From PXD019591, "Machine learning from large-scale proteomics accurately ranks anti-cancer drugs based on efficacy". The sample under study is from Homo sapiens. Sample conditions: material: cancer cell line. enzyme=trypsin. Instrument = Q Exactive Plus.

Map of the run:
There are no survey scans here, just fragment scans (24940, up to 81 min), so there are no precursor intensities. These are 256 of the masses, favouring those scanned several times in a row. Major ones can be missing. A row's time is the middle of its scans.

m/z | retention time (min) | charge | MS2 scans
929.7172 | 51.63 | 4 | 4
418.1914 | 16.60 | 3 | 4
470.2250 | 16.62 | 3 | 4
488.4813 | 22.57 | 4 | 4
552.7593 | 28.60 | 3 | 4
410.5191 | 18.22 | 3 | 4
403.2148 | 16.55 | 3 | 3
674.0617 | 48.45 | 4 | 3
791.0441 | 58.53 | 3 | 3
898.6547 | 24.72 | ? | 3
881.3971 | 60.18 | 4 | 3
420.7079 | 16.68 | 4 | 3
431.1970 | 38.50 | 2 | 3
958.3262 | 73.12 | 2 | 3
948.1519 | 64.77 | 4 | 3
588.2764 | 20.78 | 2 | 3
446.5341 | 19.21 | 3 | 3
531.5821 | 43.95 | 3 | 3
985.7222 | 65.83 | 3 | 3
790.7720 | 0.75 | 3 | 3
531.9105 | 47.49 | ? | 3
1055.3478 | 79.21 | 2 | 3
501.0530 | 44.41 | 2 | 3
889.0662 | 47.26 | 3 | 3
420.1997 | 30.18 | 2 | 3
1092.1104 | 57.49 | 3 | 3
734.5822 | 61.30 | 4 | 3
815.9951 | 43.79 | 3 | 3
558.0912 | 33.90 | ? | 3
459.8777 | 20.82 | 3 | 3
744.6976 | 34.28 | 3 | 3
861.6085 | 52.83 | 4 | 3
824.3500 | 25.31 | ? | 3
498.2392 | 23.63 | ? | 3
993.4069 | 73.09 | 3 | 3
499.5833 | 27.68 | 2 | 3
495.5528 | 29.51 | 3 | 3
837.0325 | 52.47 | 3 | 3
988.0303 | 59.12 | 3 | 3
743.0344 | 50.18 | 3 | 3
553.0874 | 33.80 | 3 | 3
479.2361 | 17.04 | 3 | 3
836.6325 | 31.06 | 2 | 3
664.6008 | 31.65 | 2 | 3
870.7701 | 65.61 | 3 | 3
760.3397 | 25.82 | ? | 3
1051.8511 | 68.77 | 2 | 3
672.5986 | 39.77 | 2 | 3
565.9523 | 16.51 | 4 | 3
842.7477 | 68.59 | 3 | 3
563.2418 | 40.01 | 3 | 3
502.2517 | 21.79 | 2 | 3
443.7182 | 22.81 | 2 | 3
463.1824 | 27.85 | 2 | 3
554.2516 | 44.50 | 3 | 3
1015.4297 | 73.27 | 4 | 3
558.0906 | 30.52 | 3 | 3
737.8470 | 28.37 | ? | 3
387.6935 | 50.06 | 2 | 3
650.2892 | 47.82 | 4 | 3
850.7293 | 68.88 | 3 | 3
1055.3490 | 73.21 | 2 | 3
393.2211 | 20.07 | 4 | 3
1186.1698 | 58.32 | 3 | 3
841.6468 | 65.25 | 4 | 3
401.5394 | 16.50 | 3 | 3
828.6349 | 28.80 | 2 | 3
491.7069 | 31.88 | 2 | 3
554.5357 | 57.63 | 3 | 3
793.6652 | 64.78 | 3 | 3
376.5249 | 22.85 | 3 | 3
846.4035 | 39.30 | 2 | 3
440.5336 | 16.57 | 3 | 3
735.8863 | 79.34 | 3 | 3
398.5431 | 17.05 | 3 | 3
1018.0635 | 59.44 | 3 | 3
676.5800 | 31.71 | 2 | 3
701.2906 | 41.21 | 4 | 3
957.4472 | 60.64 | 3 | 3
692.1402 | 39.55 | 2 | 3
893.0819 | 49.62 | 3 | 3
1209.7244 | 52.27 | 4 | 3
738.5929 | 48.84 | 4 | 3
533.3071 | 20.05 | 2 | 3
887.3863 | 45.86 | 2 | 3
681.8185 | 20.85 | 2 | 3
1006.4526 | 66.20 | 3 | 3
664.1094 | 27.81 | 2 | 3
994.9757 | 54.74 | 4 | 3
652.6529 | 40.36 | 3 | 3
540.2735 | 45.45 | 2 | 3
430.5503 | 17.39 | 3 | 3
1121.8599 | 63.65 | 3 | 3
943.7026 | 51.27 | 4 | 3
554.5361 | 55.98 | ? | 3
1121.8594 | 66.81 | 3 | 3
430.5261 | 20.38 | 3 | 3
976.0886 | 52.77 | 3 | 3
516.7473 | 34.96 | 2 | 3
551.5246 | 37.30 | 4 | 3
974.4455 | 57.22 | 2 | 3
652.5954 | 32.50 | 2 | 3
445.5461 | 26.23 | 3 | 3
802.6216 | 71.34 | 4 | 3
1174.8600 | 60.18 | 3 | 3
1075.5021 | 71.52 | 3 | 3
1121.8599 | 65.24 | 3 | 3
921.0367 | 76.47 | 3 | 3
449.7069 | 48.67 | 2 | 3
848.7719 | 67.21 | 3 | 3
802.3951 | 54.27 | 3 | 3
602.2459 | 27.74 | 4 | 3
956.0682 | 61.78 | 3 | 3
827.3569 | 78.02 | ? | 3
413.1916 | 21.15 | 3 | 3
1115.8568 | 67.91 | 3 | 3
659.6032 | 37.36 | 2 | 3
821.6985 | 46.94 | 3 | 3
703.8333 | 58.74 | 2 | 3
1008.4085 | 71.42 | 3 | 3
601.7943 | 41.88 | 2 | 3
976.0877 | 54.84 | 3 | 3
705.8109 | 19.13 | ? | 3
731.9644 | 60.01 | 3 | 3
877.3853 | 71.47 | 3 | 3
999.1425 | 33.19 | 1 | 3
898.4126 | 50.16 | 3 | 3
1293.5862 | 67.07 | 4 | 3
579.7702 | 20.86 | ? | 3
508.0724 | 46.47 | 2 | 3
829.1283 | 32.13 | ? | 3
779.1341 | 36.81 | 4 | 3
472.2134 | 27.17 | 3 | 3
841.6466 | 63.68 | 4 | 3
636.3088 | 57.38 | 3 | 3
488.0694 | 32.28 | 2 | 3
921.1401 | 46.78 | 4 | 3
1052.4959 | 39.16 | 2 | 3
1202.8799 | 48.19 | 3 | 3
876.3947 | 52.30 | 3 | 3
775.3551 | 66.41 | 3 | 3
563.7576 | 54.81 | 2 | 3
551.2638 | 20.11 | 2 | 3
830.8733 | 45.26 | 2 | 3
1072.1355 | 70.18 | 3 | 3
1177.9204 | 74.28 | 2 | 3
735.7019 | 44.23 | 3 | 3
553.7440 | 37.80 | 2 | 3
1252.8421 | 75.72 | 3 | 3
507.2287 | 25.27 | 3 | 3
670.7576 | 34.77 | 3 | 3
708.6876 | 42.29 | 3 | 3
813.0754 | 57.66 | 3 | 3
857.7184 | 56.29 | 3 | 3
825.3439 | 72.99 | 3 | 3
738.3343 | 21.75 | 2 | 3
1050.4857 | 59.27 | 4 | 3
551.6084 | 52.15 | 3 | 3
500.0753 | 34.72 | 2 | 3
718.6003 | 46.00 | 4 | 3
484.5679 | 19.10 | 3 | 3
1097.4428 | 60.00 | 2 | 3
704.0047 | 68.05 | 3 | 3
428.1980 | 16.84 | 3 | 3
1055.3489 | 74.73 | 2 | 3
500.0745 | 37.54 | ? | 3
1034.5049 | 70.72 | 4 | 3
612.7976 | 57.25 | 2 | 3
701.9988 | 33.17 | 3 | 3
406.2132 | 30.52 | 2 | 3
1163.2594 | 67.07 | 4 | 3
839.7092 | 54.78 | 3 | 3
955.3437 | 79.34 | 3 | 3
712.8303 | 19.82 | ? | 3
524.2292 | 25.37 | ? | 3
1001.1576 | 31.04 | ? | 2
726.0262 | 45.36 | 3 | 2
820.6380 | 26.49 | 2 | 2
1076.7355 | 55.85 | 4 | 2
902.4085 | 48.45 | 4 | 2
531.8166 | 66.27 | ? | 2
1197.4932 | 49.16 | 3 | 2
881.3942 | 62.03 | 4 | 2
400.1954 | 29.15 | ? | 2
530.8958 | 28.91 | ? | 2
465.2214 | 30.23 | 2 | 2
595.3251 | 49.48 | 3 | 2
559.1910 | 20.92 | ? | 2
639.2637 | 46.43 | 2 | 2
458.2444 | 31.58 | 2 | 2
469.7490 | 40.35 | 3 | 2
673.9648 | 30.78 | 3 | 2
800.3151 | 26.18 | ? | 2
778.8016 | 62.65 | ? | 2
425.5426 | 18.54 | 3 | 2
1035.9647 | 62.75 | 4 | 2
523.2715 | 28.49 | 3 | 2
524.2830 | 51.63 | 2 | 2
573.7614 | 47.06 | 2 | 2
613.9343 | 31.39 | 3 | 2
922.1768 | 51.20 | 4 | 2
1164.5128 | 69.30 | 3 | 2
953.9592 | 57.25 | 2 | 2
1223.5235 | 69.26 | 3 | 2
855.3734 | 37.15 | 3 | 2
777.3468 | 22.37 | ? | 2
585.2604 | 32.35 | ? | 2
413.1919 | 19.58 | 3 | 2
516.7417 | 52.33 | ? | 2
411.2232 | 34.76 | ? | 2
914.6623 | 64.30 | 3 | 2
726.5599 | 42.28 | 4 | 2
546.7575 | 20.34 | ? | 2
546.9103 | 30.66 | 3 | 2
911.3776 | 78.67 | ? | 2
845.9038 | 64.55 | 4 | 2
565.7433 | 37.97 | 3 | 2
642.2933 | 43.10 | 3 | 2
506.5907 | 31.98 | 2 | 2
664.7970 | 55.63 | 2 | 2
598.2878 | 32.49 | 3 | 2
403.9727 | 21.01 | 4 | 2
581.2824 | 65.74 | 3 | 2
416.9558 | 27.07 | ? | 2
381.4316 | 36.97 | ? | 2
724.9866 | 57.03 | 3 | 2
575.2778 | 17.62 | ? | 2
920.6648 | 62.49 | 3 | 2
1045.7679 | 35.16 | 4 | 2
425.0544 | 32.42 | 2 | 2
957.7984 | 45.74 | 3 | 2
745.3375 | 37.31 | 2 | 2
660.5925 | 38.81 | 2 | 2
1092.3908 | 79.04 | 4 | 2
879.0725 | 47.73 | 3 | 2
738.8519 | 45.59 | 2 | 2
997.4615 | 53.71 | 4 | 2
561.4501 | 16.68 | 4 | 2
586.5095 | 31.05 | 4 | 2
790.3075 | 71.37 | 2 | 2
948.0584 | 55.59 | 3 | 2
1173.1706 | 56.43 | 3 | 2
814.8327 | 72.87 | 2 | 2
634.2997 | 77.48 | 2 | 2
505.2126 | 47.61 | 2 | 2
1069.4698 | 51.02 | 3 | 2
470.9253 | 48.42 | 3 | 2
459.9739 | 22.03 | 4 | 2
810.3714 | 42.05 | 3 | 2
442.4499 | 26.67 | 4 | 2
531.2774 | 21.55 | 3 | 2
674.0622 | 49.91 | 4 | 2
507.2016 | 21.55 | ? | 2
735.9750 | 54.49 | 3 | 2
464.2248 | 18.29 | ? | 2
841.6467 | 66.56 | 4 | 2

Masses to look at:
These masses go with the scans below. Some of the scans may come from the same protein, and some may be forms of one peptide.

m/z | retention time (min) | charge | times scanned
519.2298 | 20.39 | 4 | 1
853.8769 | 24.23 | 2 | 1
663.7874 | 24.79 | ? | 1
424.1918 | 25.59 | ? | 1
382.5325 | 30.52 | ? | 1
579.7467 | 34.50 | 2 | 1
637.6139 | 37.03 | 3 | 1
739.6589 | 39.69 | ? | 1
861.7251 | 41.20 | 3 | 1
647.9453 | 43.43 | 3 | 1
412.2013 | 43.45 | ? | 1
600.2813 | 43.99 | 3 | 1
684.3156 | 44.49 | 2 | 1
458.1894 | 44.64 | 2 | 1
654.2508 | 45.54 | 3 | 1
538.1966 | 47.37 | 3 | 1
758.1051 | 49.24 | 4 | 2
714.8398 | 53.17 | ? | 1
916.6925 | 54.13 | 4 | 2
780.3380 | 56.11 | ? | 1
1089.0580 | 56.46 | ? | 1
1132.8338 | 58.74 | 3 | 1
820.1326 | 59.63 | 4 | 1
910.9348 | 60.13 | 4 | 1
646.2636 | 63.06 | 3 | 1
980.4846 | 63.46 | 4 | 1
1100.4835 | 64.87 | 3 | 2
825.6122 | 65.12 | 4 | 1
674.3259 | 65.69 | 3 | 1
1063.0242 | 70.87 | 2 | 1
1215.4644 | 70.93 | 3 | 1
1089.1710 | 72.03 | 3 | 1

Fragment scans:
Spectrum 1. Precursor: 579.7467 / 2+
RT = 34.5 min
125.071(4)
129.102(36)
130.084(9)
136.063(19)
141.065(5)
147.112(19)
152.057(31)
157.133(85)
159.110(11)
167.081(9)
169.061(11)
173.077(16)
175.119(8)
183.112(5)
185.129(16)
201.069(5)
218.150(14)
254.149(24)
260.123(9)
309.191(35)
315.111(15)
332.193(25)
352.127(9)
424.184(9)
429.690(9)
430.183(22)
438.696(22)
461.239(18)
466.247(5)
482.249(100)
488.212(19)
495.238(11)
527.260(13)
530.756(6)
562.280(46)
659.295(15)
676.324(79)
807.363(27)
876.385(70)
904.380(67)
Sequence: ALS(+79.97)MNTENAK
Match confidence: 99%
Close rivals: none
Assignments: 147.112: y_1, 218.150: y_2, 332.193: y_3, 461.239: y_4, 562.280: y_5, 676.324: y_6, 807.363: y_7, 185.129: b_2, 352.127: b_3, 129.102: y_1-H2O, 130.084: y_1-NH3, 659.295: y_6-NH3, 876.385: y_8-H3PO4, 438.696: y_8-H3PO4++, 495.238: y_9-H3PO4++, 254.149: b_3-H3PO4, 157.133: a_2, 530.756: parent-H3PO4++

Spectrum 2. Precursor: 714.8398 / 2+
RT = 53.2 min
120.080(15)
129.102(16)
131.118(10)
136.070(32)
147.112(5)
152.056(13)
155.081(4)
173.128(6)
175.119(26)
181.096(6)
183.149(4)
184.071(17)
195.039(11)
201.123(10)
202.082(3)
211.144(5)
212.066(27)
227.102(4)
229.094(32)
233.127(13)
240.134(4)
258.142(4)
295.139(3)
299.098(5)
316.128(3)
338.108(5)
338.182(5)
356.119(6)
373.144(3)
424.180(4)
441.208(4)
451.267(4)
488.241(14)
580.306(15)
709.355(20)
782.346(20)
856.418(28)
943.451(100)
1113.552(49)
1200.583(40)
Sequence: NNSGLSFEELYR
Match confidence: 99%
Close rivals: none
Assignments: 175.119: y_1, 338.182: y_2, 451.267: y_3, 580.306: y_4, 709.355: y_5, 856.418: y_6, 943.451: y_7, 1113.552: y_9, 1200.583: y_10, 229.094: b_2, 316.128: b_3, 373.144: b_4, 212.066: b_2-NH3, 299.098: b_3-NH3, 356.119: b_4-NH3, 173.128: int. LS-CO, 184.071: int. NS-H2O, 201.123: int. LS, 202.082: int. NS, 240.134: int. SGL-H2O, 258.142: int. SGL, 120.080: imm(F)

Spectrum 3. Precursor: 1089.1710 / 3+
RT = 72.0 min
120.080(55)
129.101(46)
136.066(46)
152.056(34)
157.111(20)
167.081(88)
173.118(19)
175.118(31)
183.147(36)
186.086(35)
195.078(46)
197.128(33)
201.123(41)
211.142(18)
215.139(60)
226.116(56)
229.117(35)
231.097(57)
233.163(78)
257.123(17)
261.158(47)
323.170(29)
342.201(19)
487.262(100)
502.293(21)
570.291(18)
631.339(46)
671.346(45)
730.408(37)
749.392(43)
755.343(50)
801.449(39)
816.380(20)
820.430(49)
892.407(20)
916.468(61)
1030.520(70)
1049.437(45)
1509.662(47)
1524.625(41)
Sequence: not identified

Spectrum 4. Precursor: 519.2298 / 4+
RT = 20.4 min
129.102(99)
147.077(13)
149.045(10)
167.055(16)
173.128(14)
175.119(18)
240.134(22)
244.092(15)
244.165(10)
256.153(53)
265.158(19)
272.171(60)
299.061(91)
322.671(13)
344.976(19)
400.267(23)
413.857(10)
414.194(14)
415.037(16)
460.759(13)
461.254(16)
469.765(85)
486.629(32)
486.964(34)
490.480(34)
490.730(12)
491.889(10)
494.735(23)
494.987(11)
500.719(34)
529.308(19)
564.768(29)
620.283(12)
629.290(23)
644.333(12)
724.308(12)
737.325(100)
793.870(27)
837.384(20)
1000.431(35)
Sequence: KSSSISEEKGDS(+79.97)DDEKPR
Match confidence: 99%
Close rivals: none
Assignments: 175.119: y_1, 272.171: y_2, 400.267: y_3, 529.308: y_4, 265.158: y_4++, 644.333: y_5, 322.671: y_5++, 256.153: y_4-H2O++, 1000.431: y_9-H3PO4, 500.719: y_9-H3PO4++, 564.768: y_10-H3PO4++, 629.290: y_11-H3PO4++, 737.325: y_13-H3PO4++, 793.870: y_14-H3PO4++, 837.384: y_15-H3PO4++, 724.308: b_14-H3PO4++, 494.735: parent-H3PO4++++, 494.987: parent-H3PO4++++ isotope

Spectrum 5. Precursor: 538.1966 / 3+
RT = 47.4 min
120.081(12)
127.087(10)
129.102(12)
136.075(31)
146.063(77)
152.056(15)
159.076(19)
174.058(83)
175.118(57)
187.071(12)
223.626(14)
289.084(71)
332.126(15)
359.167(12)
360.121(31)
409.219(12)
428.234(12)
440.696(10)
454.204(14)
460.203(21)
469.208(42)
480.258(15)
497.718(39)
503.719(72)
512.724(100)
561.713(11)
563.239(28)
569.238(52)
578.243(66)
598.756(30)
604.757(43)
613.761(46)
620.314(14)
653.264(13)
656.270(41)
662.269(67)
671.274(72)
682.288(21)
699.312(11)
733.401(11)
Sequence: unknown

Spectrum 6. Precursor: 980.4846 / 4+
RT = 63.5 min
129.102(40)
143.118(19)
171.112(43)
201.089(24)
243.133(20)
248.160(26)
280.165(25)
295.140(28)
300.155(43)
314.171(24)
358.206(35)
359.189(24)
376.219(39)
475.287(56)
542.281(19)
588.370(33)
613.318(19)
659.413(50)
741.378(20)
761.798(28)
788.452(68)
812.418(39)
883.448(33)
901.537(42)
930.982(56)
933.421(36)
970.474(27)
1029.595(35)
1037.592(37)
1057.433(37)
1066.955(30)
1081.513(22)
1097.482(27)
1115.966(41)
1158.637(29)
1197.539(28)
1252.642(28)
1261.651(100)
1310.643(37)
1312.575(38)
Sequence: VAELEAQAASEVTPTGEKEGLGQGQS(+79.97)LEQLEALVQTK
Match confidence: 75%
Close rivals: VAELEAQAASEVTPT(+79.97)GEKEGLGQGQSLEQLEALVQTK (confidence 20%)
These differ only in where the modification sits.
Assignments for the leading candidate: 248.160: y_2, 376.219: y_3, 475.287: y_4, 588.370: y_5, 659.413: y_6, 788.452: y_7, 901.537: y_8, 1029.595: y_9, 1158.637: y_10, 1310.643: y_24++, 171.112: b_2, 300.155: b_3, 542.281: b_5, 613.318: b_6, 741.378: b_7, 812.418: b_8, 883.448: b_9, 970.474: b_10, 129.102: y_1-H2O, 358.206: y_3-H2O, 359.189: y_3-NH3, 1261.651: y_24-H3PO4++, 1081.513: b_11-H2O, 143.118: a_2, 243.133: int. EL, 314.171: int. AEL

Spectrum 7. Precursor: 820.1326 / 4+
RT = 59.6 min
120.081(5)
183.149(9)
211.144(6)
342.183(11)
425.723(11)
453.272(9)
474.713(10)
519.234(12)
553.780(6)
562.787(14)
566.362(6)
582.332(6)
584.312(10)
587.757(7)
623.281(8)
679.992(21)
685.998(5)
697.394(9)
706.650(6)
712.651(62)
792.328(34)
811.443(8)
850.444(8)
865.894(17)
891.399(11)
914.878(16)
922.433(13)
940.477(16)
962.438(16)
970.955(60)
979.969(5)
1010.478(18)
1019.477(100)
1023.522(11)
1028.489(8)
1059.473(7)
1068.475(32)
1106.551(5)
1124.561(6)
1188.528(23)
Sequence: MPLLELGGETTPPLSTERS(+79.97)PEAVGSEC(+57.02)PSR
Match confidence: 65%
Close rivals: MPLLELGGETTPPLS(+79.97)TERSPEAVGSEC(+57.02)PSR (confidence 15%); MPLLELGGETTPPLST(+79.97)ERSPEAVGSEC(+57.02)PSR (confidence 10%)
These differ only in where the modification sits.
Assignments for the leading candidate: 519.234: y_4, 792.328: y_7, 891.399: y_8, 962.438: y_9, 1188.528: y_11, 914.878: y_16++, 1068.475: y_19++, 712.651: y_19+++, 342.183: b_3, 584.312: b_5, 697.394: b_6, 811.443: b_8, 940.477: b_9, 865.894: y_16-H3PO4++, 922.433: y_17-H3PO4++, 970.955: y_18-H3PO4++, 1019.477: y_19-H3PO4++, 1059.473: y_19-H2O++, 1023.522: b_10-H2O, 1124.561: b_11-H2O, 183.149: int. PL-CO, 211.144: int. PL, 453.272: int. PLLE

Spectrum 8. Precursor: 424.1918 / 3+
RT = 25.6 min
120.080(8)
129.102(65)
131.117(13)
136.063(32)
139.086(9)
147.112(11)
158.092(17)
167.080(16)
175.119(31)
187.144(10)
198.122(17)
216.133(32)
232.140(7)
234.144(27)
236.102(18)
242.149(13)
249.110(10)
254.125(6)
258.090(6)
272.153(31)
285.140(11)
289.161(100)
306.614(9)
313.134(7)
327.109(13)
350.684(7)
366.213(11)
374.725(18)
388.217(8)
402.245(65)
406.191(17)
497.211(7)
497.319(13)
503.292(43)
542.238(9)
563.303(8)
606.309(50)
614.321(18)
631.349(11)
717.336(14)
Sequence: SKS(+79.97)PC(+57.02)QTLGGR
Match confidence: 90%
Close rivals: S(+79.97)KSPC(+57.02)QTLGGR (confidence 10%)
These differ only in where the modification sits.
Assignments for the leading candidate: 175.119: y_1, 232.140: y_2, 289.161: y_3, 402.245: y_4, 503.292: y_5, 631.349: y_6, 216.133: b_2, 158.092: y_1-NH3, 614.321: y_6-NH3, 198.122: b_2-H2O, 542.238: b_5-H3PO4, 258.090: int. PC(+57.02)

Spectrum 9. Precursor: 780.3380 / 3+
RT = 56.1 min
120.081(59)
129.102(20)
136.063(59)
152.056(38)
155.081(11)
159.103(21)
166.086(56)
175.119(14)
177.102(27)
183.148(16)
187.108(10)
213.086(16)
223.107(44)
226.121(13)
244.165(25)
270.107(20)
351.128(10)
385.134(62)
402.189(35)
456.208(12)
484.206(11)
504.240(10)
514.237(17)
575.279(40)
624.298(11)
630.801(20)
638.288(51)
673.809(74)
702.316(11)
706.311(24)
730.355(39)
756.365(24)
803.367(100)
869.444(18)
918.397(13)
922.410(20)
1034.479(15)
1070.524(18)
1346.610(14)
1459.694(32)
Sequence: (-17.03)-QAPPHIELSNSS(+79.97)PDPMAEAER
Match confidence: 80%
Close rivals: (-17.03)-QAPPHIELSNS(+79.97)SPDPMAEAER (confidence 15%)
These differ only in where the modification sits.
Assignments for the leading candidate: 175.119: y_1, 504.240: y_4, 575.279: y_5, 706.311: y_6, 803.367: y_7, 402.189: y_7++, 918.397: y_8, 514.237: b_5, 756.365: b_7, 869.444: b_8, 1070.524: b_10, 155.081: a_2

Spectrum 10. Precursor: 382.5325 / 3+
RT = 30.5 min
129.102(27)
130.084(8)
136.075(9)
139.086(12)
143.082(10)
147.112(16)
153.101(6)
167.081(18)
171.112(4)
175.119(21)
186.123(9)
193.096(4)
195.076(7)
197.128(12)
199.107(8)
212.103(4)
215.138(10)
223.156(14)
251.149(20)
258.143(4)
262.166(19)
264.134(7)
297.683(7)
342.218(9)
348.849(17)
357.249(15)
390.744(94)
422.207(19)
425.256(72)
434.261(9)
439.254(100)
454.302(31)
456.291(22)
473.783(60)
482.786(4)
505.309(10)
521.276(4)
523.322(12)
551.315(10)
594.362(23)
Sequence: TPS(+79.97)PARPALR
Match confidence: 95%
Close rivals: none
Assignments: 175.119: y_1, 456.291: y_4, 342.218: y_6++, 390.744: y_7++, 348.849: y_9+++, 199.107: b_2, 425.256: y_8-H3PO4++, 473.783: y_9-H3PO4++, 171.112: a_2

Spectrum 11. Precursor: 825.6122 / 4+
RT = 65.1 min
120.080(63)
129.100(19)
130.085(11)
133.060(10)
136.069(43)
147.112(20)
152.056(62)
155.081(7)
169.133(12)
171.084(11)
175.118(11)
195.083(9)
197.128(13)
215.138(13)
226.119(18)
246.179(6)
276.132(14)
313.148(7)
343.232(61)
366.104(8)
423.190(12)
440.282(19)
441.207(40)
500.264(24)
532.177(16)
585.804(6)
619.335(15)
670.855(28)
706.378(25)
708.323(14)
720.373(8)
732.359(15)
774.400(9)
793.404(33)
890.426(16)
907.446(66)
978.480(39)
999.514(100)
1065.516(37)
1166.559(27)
Sequence: GSVS(+79.97)QPST(+79.97)PS(+79.97)PPKPTGIFQTSANSSFEPVK
Match confidence: 25%
Close rivals: GS(+79.97)VSQPST(+79.97)PS(+79.97)PPKPTGIFQTSANSSFEPVK (confidence 15%); GSVS(+79.97)QPS(+79.97)TPS(+79.97)PPKPTGIFQTSANSSFEPVK (confidence 10%); GSVSQPST(+79.97)PS(+79.97)PPKPT(+79.97)GIFQTSANSSFEPVK (confidence 5%); none of these (confidence 45%)
These differ only in where the modification sits.
Assignments for the leading candidate: 147.112: y_1, 246.179: y_2, 343.232: y_3, 619.335: y_5, 706.378: y_6, 793.404: y_7, 907.446: y_8, 978.480: y_9, 1065.516: y_10, 1166.559: y_11, 129.100: y_1-H2O, 130.085: y_1-NH3, 890.426: y_8-NH3, 226.119: b_3-H2O, 313.148: b_4-H3PO4, 441.207: b_5-H3PO4, 169.133: int. PV-CO, 197.128: int. PV, 276.132: int. FQ, 366.104: int. PST(+79.97), 120.080: imm(F)

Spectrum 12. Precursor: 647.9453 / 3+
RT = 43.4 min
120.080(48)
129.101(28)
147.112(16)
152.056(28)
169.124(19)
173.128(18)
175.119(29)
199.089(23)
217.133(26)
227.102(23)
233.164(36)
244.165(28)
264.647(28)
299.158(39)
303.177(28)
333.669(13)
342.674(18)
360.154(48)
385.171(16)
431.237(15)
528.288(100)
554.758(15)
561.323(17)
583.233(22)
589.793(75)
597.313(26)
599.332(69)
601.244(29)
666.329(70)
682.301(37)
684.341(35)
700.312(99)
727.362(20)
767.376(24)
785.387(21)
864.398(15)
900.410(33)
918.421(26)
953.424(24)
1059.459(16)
Sequence: VPEASSEPFDTSS(+79.97)PQAGR
Match confidence: 98%
Close rivals: none
Assignments: 175.119: y_1, 303.177: y_3, 431.237: y_4, 528.288: y_5, 264.647: y_5++, 700.312: b_7, 1059.459: b_10, 597.313: y_6-H3PO4, 299.158: y_6-H3PO4++, 684.341: y_7-H3PO4, 342.674: y_7-H3PO4++, 785.387: y_8-H3PO4, 900.410: y_9-H3PO4, 682.301: b_7-H2O, 227.102: int. PE, 360.154: int. PFD, 385.171: int. PEAS, 601.244: int. PEASSE, 120.080: imm(F)

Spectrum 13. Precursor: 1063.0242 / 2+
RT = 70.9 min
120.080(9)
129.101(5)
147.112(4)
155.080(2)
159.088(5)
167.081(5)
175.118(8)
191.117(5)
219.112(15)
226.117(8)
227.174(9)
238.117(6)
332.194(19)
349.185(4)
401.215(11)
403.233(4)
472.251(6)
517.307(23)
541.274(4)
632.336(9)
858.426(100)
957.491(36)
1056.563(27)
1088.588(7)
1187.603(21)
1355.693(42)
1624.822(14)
Sequence: AFLASLS(+79.97)PAMVVPEDQLTR
Match confidence: 80%
Close rivals: AFLAS(+79.97)LSPAMVVPEDQLTR (confidence 20%)
These differ only in where the modification sits.
Assignments for the leading candidate: 175.118: y_1, 517.307: y_4, 632.336: y_5, 858.426: y_7, 957.491: y_8, 1056.563: y_9, 1187.603: y_10, 1355.693: y_12, 219.112: b_2, 332.194: b_3, 403.233: b_4, 1624.822: y_15-H3PO4, 472.251: b_5-H2O, 191.117: a_2, 120.080: imm(F)

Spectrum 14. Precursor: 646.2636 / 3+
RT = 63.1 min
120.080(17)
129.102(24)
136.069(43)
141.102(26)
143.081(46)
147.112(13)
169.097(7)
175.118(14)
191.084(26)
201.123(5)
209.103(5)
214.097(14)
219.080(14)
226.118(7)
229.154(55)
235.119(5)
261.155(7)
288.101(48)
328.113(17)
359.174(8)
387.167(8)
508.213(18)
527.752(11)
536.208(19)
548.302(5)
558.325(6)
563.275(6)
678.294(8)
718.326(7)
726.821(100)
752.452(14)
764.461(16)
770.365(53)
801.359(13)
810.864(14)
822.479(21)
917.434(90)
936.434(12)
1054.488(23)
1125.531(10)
Sequence: SMS(+79.97)VPDDAHFSMMVFR
Match confidence: 98%
Close rivals: none
Assignments: 175.118: y_1, 770.365: y_6, 917.434: y_7, 1054.488: y_8, 527.752: y_8++, 1125.531: y_9, 563.275: y_9++, 678.294: y_11++, 726.821: y_12++, 219.080: b_2, 810.864: y_14-H3PO4++, 288.101: b_3-H3PO4, 387.167: b_4-H3PO4, 191.084: a_2, 209.103: int. AH, 328.113: int. PDD, 536.208: int. PDDAH, 120.080: imm(F)

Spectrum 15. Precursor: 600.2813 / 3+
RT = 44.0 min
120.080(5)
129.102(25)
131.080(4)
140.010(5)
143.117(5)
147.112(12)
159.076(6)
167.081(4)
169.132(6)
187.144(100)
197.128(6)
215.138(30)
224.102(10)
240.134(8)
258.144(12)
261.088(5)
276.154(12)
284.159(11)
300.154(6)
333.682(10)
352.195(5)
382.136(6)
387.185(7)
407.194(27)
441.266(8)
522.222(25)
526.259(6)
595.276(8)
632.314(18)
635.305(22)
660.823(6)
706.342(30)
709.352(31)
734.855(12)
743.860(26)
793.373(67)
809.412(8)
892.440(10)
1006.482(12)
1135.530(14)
Sequence: TLS(+79.97)PGKENVSALDMEK
Match confidence: 99%
Close rivals: none
Assignments: 147.112: y_1, 276.154: y_2, 407.194: y_3, 522.222: y_4, 635.305: y_5, 706.342: y_6, 793.373: y_7, 892.440: y_8, 1006.482: y_9, 1135.530: y_10, 632.314: y_11++, 660.823: y_12++, 709.352: y_13++, 215.138: b_2, 382.136: b_3, 129.102: y_1-H2O, 258.144: y_2-H2O, 743.860: y_14-H3PO4++, 197.128: b_2-H2O, 284.159: b_3-H3PO4, 809.412: b_8-H3PO4, 187.144: a_2, 131.080: int. SA-CO, 159.076: int. SA, 261.088: int. ME, 300.154: int. ALD, 387.185: int. SALD, 526.259: int. PGKEN

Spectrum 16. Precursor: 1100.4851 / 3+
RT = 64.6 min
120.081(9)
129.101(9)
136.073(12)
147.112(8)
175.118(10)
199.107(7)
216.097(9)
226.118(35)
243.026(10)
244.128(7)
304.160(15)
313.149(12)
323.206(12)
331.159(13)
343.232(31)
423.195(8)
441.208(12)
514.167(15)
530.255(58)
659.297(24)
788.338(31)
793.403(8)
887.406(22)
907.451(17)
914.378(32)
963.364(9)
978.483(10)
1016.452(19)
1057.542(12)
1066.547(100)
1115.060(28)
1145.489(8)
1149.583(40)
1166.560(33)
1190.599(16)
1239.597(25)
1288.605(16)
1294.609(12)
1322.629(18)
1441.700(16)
Sequence: GSVSQPS(+79.97)T(+79.97)PS(+79.97)PPKPTGIFQTSANSSFEPVK
Match confidence: 40%
Close rivals: GSVS(+79.97)QPST(+79.97)PS(+79.97)PPKPTGIFQTSANSSFEPVK (confidence 20%); GSVS(+79.97)QPS(+79.97)TPS(+79.97)PPKPTGIFQTSANSSFEPVK (confidence 15%); GSVSQPST(+79.97)PS(+79.97)PPKPT(+79.97)GIFQTSANSSFEPVK (confidence 5%); none of these (confidence 20%)
These differ only in where the modification sits.
Assignments for the leading candidate: 147.112: y_1, 343.232: y_3, 793.403: y_7, 907.451: y_8, 978.483: y_9, 1166.560: y_11, 1294.609: y_12, 1441.700: y_13, 1066.547: y_20++, 244.128: b_3, 331.159: b_4, 129.101: y_1-H2O, 1057.542: y_20-H2O++, 1149.583: y_22-H3PO4++, 226.118: b_3-H2O, 313.149: b_4-H2O, 441.208: b_5-H2O, 199.107: int. PT, 216.097: int. SQ, 323.206: int. PPK, 120.081: imm(F)

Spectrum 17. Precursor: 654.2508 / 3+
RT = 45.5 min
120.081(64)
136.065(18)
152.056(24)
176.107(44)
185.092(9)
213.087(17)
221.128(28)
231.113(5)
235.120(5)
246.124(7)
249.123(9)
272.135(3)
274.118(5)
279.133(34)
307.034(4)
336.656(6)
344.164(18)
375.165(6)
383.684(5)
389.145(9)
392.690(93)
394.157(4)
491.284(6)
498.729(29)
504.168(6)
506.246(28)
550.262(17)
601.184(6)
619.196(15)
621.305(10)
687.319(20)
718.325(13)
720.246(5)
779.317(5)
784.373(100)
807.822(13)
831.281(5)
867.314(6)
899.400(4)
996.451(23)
Sequence: FTGS(+79.97)FDDDPDPHRDPY
Match confidence: 99%
Close rivals: none
Assignments: 279.133: y_2, 394.157: y_3, 550.262: y_4, 687.319: y_5, 344.164: y_5++, 784.373: y_6, 392.690: y_6++, 899.400: y_7, 996.451: y_8, 498.729: y_8++, 249.123: b_2, 383.684: y_6-H2O++, 779.317: y_13-H3PO4++, 807.822: y_14-H3PO4++, 231.113: b_2-H2O, 375.165: b_4-H3PO4, 867.314: b_8-H3PO4, 221.128: a_2, 185.092: int. DP-CO, 213.087: int. DP, 235.120: int. PH, 272.135: int. RD, 506.246: int. DPHR, 718.325: int. PDPHRD, 120.081: imm(F)

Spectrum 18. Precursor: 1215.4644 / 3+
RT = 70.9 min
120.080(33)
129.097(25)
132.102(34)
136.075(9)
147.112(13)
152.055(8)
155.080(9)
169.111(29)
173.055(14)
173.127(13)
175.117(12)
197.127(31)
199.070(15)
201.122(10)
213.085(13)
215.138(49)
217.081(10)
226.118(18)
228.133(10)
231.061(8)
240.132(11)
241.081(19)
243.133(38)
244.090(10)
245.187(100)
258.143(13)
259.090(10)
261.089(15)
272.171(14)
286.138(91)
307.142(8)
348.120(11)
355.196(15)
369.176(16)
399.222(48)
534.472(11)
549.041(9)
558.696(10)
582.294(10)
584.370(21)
Sequence: no peptide assigned

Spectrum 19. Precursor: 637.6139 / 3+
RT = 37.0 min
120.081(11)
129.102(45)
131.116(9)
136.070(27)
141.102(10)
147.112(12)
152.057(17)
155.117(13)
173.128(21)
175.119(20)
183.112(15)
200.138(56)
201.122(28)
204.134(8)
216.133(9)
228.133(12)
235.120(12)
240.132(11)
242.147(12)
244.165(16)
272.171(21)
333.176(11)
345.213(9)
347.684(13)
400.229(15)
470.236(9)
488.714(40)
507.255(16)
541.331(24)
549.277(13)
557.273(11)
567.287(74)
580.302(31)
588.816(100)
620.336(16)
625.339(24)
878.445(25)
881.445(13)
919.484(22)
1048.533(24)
Sequence: NLTEQNS(+79.97)YSNIPHEGK
Match confidence: 80%
Close rivals: NLT(+79.97)EQNSYSNIPHEGK (confidence 10%); NLTEQNSY(+79.97)SNIPHEGK (confidence 5%)
These differ only in where the modification sits.
Assignments for the leading candidate: 147.112: y_1, 204.134: y_2, 333.176: y_3, 470.236: y_4, 567.287: y_5, 881.445: y_8, 228.133: b_2, 129.102: y_1-H2O, 549.277: y_5-H2O, 557.273: y_10-H3PO4++, 200.138: a_2

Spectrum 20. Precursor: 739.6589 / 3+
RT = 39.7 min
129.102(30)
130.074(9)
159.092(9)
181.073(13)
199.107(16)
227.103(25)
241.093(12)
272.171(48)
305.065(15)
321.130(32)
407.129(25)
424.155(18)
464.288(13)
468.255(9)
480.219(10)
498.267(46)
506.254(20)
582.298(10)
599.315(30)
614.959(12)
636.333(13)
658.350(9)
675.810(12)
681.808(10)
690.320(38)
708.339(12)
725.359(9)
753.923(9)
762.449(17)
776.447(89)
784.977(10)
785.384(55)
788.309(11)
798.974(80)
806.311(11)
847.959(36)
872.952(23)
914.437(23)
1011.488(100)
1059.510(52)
Sequence: NGS(+79.97)PNKQPSSEPEWTPEPR
Match confidence: 90%
Close rivals: none
Assignments: 272.171: y_2, 498.267: y_4, 599.315: y_5, 785.384: y_6, 914.437: y_7, 1011.488: y_8, 506.254: y_8++, 806.311: b_7, 241.093: b_3-H3PO4, 708.339: b_7-H3PO4, 788.309: b_7-H2O, 468.255: int. PNKQ, 159.092: imm(W)

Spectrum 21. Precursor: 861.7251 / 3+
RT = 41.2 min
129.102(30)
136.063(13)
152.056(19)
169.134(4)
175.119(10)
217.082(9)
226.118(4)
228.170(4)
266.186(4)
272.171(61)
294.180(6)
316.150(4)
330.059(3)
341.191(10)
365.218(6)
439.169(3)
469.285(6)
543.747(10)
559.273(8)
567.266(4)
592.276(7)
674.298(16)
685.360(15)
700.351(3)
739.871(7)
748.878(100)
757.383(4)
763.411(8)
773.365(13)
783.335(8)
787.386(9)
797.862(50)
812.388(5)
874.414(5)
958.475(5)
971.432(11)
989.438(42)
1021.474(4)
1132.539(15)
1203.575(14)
Sequence: TDVKDDLSDPPVASSC(+57.02)ISEKS(+79.97)PR
Match confidence: 99%
Close rivals: none
Assignments: 175.119: y_1, 272.171: y_2, 439.169: y_3, 567.266: y_4, 783.335: y_6, 797.862: y_14++, 217.082: b_2, 316.150: b_3, 559.273: b_5, 674.298: b_6, 787.386: b_7, 874.414: b_8, 989.438: b_9, 543.747: b_10++, 592.276: b_11++, 341.191: y_3-H3PO4, 469.285: y_4-H3PO4, 685.360: y_6-H3PO4, 958.475: y_8-H3PO4, 1132.539: y_10-H3PO4, 1203.575: y_11-H3PO4, 700.351: y_13-H3PO4++, 748.878: y_14-H3PO4++, 1021.474: y_19-H3PO4++, 971.432: b_9-H2O, 228.170: int. VK, 294.180: int. PPV, 365.218: int. PPVA

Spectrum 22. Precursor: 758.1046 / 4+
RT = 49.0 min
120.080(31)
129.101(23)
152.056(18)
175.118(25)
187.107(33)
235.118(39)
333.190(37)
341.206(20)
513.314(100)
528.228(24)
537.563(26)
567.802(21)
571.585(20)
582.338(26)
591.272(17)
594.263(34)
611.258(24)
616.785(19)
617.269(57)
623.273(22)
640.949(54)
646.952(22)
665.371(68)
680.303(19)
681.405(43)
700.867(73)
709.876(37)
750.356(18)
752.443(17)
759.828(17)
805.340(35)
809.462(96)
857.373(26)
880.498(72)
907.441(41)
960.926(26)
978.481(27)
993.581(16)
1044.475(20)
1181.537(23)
Sequence: HPPEQTN(+0.98)GVHTPPHVAS(+79.97)ALAGAVS(+79.97)PGALR
Match confidence: 85%
Close rivals: none of these (confidence 15%)
Assignments: 175.118: y_1, 513.314: y_5, 680.303: y_6, 907.441: y_9, 978.481: y_10, 750.356: y_15++, 235.118: b_2, 805.340: b_7, 623.273: b_17+++, 646.952: b_18+++, 582.338: y_6-H3PO4, 681.405: y_7-H3PO4, 341.206: y_7-H3PO4++, 752.443: y_8-H3PO4, 809.462: y_9-H3PO4, 880.498: y_10-H3PO4, 993.581: y_11-H3PO4, 1181.537: b_11-H2O, 591.272: b_11-H2O++, 960.926: b_18-H2O++

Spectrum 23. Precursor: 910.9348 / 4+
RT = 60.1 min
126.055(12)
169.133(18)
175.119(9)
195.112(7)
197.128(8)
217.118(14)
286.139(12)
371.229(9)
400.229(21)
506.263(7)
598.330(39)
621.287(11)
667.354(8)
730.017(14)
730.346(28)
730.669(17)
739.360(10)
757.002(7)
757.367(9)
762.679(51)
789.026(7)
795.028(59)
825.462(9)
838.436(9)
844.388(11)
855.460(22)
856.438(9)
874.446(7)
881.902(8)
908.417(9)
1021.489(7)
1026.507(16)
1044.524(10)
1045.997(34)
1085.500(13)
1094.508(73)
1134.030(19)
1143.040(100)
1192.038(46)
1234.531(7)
Sequence: IGDISTSTVSTPVPPPVDDTWLQSASSHS(+79.97)PTPQR
Match confidence: 80%
Close rivals: none of these (confidence 20%)
Assignments: 175.119: y_1, 400.229: y_3, 598.330: y_5, 1234.531: y_11, 881.902: y_15++, 762.679: y_20+++, 1192.038: y_21++, 795.028: y_21+++, 286.139: b_3, 874.446: b_9, 667.354: y_6-H3PO4, 1045.997: y_19-H3PO4++, 1143.040: y_21-H3PO4++, 757.367: b_8-H2O, 856.438: b_9-H2O, 1044.524: b_11-H2O, 169.133: int. PV-CO, 195.112: int. PP, 197.128: int. PV, 506.263: int. PPPVD, 621.287: int. PPPVDD

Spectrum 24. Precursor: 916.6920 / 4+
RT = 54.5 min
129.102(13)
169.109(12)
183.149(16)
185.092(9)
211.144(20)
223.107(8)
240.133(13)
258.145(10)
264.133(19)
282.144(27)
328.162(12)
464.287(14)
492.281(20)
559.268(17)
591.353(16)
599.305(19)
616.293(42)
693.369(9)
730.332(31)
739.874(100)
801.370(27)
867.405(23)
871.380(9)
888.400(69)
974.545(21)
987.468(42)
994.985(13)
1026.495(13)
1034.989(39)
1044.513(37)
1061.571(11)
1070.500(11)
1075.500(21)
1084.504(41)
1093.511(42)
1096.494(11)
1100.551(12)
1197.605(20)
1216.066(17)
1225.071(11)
Sequence: EKSQDGGELTS(+79.97)PALGLASHQVPPSPLVSANGPGEEK
Match confidence: 60%
Close rivals: EKS(+79.97)QDGGELTSPALGLASHQVPPSPLVSANGPGEEK (confidence 10%); EKSQDGGELT(+79.97)SPALGLASHQVPPSPLVSANGPGEEK (confidence 10%); EKSQDGGELTSPALGLAS(+79.97)HQVPPSPLVSANGPGEEK (confidence 5%)
These differ only in where the modification sits.
Assignments for the leading candidate: 559.268: y_5, 616.293: y_6, 730.332: y_7, 801.370: y_8, 888.400: y_9, 987.468: y_10, 1100.551: y_11, 1197.605: y_12, 599.305: y_12++, 739.874: y_15++, 258.145: b_2, 1093.511: b_21++, 129.102: y_1-H2O, 871.380: y_9-NH3, 240.133: b_2-H2O, 994.985: b_20-H3PO4++, 1044.513: b_21-H3PO4++, 1084.504: b_21-H2O++, 1225.071: b_24-H2O++, 183.149: int. PL-CO, 185.092: int. PS, 211.144: int. PL, 264.133: int. PPS-H2O, 282.144: int. PPS, 492.281: int. PPSPL

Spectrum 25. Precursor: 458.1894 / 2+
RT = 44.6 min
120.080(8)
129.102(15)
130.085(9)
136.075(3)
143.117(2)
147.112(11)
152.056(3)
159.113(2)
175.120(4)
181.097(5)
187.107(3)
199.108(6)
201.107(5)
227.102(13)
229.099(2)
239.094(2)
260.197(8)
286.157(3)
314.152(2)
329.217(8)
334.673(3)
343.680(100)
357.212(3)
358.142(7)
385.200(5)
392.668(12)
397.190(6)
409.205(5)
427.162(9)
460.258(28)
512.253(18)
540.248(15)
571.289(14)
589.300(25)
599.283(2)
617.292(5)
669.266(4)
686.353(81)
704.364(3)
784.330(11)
Sequence: MPEMS(+79.97)IK
Match confidence: 99%
Close rivals: none
Assignments: 147.112: y_1, 260.197: y_2, 784.330: y_6, 392.668: y_6++, 229.099: b_2, 358.142: b_3, 129.102: y_1-H2O, 130.085: y_1-NH3, 329.217: y_3-H3PO4, 460.258: y_4-H3PO4, 589.300: y_5-H3PO4, 669.266: y_5-H2O, 686.353: y_6-H3PO4, 343.680: y_6-H3PO4++, 201.107: a_2, 409.205: parent-H3PO4++, 199.108: int. PE-CO, 227.102: int. PE

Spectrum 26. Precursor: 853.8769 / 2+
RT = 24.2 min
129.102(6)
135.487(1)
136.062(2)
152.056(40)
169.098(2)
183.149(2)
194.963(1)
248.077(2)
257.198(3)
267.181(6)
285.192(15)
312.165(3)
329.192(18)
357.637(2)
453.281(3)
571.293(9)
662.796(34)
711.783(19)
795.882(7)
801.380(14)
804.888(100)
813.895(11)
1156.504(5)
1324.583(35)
Sequence: KGVPAGNS(+79.97)DTEGGQPGR
Match confidence: 90%
Close rivals: none
Assignments: 329.192: y_3, 571.293: y_6, 801.380: y_8, 711.783: y_14++, 285.192: b_3, 453.281: b_5, 312.165: y_3-NH3, 1156.504: y_12-H3PO4, 1324.583: y_14-H3PO4, 662.796: y_14-H3PO4++, 169.098: b_2-NH3, 267.181: b_3-H2O, 257.198: a_3, 804.888: parent-H3PO4++

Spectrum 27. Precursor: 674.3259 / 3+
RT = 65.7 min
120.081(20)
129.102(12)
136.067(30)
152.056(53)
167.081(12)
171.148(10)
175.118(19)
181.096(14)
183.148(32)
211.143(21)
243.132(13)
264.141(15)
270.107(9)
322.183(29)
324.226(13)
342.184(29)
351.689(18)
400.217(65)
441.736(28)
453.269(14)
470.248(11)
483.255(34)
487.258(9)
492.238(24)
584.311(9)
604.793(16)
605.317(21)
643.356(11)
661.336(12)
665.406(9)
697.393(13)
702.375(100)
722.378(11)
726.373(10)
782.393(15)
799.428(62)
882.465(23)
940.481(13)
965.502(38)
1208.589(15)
Sequence: MPLLELGGETT(+79.97)PPLSTER
Match confidence: 98%
Close rivals: none
Assignments: 175.118: y_1, 492.238: y_4, 605.317: y_5, 702.375: y_6, 351.689: y_6++, 799.428: y_7, 400.217: y_7++, 342.184: b_3, 584.311: b_5, 697.393: b_6, 940.481: b_9, 782.393: y_7-NH3, 882.465: y_8-H3PO4, 441.736: y_8-H3PO4++, 183.148: int. PL-CO, 211.143: int. PL, 243.132: int. LE, 324.226: int. PLL, 453.269: int. PLLE

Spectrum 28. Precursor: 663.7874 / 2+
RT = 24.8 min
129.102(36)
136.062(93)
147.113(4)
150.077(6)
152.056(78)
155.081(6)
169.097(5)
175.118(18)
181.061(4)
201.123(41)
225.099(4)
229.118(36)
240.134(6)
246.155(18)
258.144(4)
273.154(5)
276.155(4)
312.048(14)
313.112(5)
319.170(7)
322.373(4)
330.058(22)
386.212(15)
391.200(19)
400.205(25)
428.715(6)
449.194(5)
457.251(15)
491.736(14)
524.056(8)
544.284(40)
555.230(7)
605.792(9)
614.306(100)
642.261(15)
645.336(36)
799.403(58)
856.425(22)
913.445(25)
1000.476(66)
Sequence: VESGGPGTSAAS(+79.97)AR
Match confidence: 99%
Close rivals: none
Assignments: 175.118: y_1, 246.155: y_2, 555.230: y_5, 642.261: y_6, 449.194: y_9++, 229.118: b_2, 386.212: y_4-H3PO4, 457.251: y_5-H3PO4, 544.284: y_6-H3PO4, 645.336: y_7-H3PO4, 799.403: y_9-H3PO4, 400.205: y_9-H3PO4++, 856.425: y_10-H3PO4, 428.715: y_10-H3PO4++, 913.445: y_11-H3PO4, 1000.476: y_12-H3PO4, 201.123: a_2, 155.081: int. GP

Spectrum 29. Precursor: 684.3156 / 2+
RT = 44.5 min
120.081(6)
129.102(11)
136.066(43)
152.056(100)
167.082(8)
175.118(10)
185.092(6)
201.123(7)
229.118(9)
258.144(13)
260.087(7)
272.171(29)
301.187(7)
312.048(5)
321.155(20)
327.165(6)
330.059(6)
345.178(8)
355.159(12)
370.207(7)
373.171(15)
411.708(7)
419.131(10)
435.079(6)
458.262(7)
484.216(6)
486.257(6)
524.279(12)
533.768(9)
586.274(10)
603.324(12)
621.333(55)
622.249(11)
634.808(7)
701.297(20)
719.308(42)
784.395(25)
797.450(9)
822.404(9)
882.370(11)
Sequence: LDSGIYPPGS(+79.97)PGK
Match confidence: 99%
Close rivals: none
Assignments: 301.187: y_3, 622.249: y_6, 719.308: y_7, 882.370: y_8, 229.118: b_2, 373.171: b_4, 486.257: b_5, 129.102: y_1-H2O, 370.207: y_4-H3PO4, 524.279: y_6-H3PO4, 621.333: y_7-H3PO4, 701.297: y_7-H2O, 784.395: y_8-H3PO4, 355.159: b_4-H2O, 201.123: a_2, 345.178: a_4, 458.262: a_5, 258.144: int. SGI, 260.087: int. DSG, 419.131: int. PPGS(+79.97)

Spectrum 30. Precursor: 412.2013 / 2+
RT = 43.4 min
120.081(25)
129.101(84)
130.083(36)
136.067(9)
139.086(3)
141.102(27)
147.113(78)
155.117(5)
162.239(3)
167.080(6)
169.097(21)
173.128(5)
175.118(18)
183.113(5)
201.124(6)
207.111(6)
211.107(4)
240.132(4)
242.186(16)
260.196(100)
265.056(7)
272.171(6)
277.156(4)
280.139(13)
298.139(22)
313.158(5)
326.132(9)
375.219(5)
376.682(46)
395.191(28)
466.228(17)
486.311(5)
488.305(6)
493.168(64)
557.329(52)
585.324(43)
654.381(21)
Sequence: APS(+79.97)LDIK
Match confidence: 99%
Close rivals: none
Assignments: 147.113: y_1, 260.196: y_2, 375.219: y_3, 488.305: y_4, 376.682: y_6++, 169.097: b_2, 129.101: y_1-H2O, 242.186: y_2-H2O, 557.329: y_5-H3PO4, 654.381: y_6-H3PO4, 466.228: b_5-H3PO4, 141.102: a_2, 265.056: int. PS(+79.97), 493.168: int. PS(+79.97)LD

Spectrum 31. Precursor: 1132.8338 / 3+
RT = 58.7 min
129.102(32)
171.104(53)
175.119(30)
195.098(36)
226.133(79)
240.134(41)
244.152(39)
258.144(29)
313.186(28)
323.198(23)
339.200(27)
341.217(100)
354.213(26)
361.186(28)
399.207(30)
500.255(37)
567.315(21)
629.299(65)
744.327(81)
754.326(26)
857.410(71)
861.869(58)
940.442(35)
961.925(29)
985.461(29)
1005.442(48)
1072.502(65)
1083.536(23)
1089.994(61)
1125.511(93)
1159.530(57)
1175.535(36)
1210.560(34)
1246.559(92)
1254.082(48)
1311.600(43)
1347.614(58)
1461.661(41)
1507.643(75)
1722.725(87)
Sequence: IGTS(+79.97)TSFDSGIAGLSSISQC(+57.02)TSSSQLDETSHR
Match confidence: 25%
Close rivals: IGTSTS(+79.97)FDSGIAGLSSISQC(+57.02)TSSSQLDETSHR (confidence 20%); IGTSTSFDS(+79.97)GIAGLSSISQC(+57.02)TSSSQLDETSHR (confidence 15%); IGTST(+79.97)SFDSGIAGLSSISQC(+57.02)TSSSQLDETSHR (confidence 15%); none of these (confidence 25%)
These differ only in where the modification sits.
Assignments for the leading candidate: 175.119: y_1, 399.207: y_3, 500.255: y_4, 629.299: y_5, 744.327: y_6, 857.410: y_7, 985.461: y_8, 1072.502: y_9, 1159.530: y_10, 1246.559: y_11, 1347.614: y_12, 1507.643: y_13, 754.326: y_13++, 1722.725: y_15, 861.869: y_15++, 961.925: y_17++, 1005.442: y_18++, 240.134: int. SGI-H2O, 258.144: int. SGI

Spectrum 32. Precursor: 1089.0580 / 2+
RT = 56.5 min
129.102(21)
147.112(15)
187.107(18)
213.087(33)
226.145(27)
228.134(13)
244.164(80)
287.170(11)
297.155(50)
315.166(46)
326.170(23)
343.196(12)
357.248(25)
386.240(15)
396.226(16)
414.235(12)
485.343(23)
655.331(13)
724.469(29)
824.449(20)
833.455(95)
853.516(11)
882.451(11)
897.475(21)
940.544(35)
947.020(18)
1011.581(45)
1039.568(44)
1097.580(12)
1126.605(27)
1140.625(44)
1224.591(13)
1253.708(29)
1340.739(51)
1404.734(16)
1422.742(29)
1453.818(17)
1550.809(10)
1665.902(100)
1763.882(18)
Sequence: VSVGAPDLSLEASEGS(+79.97)IKLPK
Match confidence: 90%
Close rivals: VSVGAPDLSLEAS(+79.97)EGSIKLPK (confidence 5%)
These differ only in where the modification sits.
Assignments for the leading candidate: 147.112: y_1, 244.164: y_2, 357.248: y_3, 485.343: y_4, 1763.882: y_16, 882.451: y_16++, 187.107: b_2, 343.196: b_4, 414.235: b_5, 129.102: y_1-H2O, 724.469: y_7-H3PO4, 853.516: y_8-H3PO4, 940.544: y_9-H3PO4, 1011.581: y_10-H3PO4, 1140.625: y_11-H3PO4, 1253.708: y_12-H3PO4, 1340.739: y_13-H3PO4, 1453.818: y_14-H3PO4, 1665.902: y_16-H3PO4, 833.455: y_16-H3PO4++, 897.475: y_18-H3PO4++, 947.020: y_19-H3PO4++, 396.226: b_5-H2O, 386.240: a_5, 213.087: int. PD, 228.134: int. VGA, 315.166: int. SVGA, 326.170: int. PDL, 655.331: int. PDLSLE

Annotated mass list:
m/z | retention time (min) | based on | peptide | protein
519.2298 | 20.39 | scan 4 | KSSSISEEKGDS(+79.97)DDEKPR | ACIN1
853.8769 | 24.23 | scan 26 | KGVPAGNS(+79.97)DTEGGQPGR | ACIN1
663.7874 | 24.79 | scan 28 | VESGGPGTSAAS(+79.97)AR | MMTAG2
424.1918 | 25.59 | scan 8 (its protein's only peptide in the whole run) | SKS(+79.97)PC(+57.02)QTLGGR (site uncertain) | TINF2 (rests on one peptide)
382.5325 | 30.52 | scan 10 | TPS(+79.97)PARPALR | CDT1
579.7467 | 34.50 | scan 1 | ALS(+79.97)MNTENAK | SLC4A7 (or a close relative)
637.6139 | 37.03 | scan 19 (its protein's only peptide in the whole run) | NLTEQNS(+79.97)YSNIPHEGK (site uncertain) | FAM120A (or a close relative) (rests on one peptide)
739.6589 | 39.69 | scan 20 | NGS(+79.97)PNKQPSSEPEWTPEPR | PRRC2B
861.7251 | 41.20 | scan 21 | TDVKDDLSDPPVASSC(+57.02)ISEKS(+79.97)PR | SKA3
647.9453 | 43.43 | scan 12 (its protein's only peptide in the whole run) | VPEASSEPFDTSS(+79.97)PQAGR | ZHX3 (rests on one peptide)
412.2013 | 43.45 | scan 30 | APS(+79.97)LDIK | AHNAK
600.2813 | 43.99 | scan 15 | TLS(+79.97)PGKENVSALDMEK | PNN
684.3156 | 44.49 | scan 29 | LDSGIYPPGS(+79.97)PGK | SNAPIN
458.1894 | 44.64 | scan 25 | MPEMS(+79.97)IK | AHNAK
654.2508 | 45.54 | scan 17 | FTGS(+79.97)FDDDPDPHRDPY | SEC16A
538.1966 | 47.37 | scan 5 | unassigned | -
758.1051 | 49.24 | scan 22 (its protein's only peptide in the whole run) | HPPEQTN(+0.98)GVHTPPHVAS(+79.97)ALAGAVS(+79.97)PGALR | FBXO42 (rests on one peptide)
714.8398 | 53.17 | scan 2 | NNSGLSFEELYR | CUL3
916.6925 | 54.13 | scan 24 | EKSQDGGELTS(+79.97)PALGLASHQVPPSPLVSANGPGEEK (site uncertain) | HOMER3
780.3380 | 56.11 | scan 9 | (-17.03)-QAPPHIELSNSS(+79.97)PDPMAEAER (site uncertain) | PALM2AKAP2
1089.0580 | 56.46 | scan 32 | VSVGAPDLSLEASEGS(+79.97)IKLPK (site uncertain) | AHNAK
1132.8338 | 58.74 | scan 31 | IGTS(+79.97)TSFDSGIAGLSSISQC(+57.02)TSSSQLDETSHR (only a guess) | KIF20A, if the peptide is right
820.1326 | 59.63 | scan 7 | MPLLELGGETTPPLSTERS(+79.97)PEAVGSEC(+57.02)PSR (site uncertain) | CRYBG1
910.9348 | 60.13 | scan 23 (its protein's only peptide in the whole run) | IGDISTSTVSTPVPPPVDDTWLQSASSHS(+79.97)PTPQR (uncertain) | DNM2, if the peptide is right (rests on one peptide)
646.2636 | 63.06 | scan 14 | SMS(+79.97)VPDDAHFSMMVFR | SHANK1
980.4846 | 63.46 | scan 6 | VAELEAQAASEVTPTGEKEGLGQGQS(+79.97)LEQLEALVQTK (site uncertain) | HOMER3
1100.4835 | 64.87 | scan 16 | GSVSQPS(+79.97)T(+79.97)PS(+79.97)PPKPTGIFQTSANSSFEPVK (only a guess) | SEC16A, if the peptide is right
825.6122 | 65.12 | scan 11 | GSVS(+79.97)QPST(+79.97)PS(+79.97)PPKPTGIFQTSANSSFEPVK (only a guess) | SEC16A, if the peptide is right
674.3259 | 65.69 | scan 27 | MPLLELGGETT(+79.97)PPLSTER | CRYBG1
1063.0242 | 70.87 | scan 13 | AFLASLS(+79.97)PAMVVPEDQLTR (site uncertain) | CDT1
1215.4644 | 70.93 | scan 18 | unassigned | -
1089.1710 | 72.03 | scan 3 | unassigned | -

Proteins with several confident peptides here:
- Scans 4 and 26: 2 peptides of Apoptotic chromatin condensation inducer in the nucleus (ACIN1, Q9UKV3). These scans cover residues 205-222 and 831-847 of its 1341 residues.
- Scans 6 and 24: 2 peptides of Homer protein homolog 3 (HOMER3, Q9NSC5). These scans cover residues 118-153 and 231-267 of its 361 residues.
- Scans 7 and 27: 2 peptides of Beta/gamma crystallin domain-containing protein 1 (CRYBG1, Q9Y4K1). These scans cover residues 923-952 of its 2131 residues.
- Scans 10 and 13: 2 peptides of DNA replication factor Cdt1 (CDT1, Q9H211). These scans cover residues 29-38 and 312-330 of its 546 residues.
- Scans 25, 30 and 32: 3 peptides of Neuroblast differentiation-associated protein AHNAK (AHNAK, Q09666). These scans cover residues 1441-1447, 3324-3330 and 5385-5405 of its 5890 residues.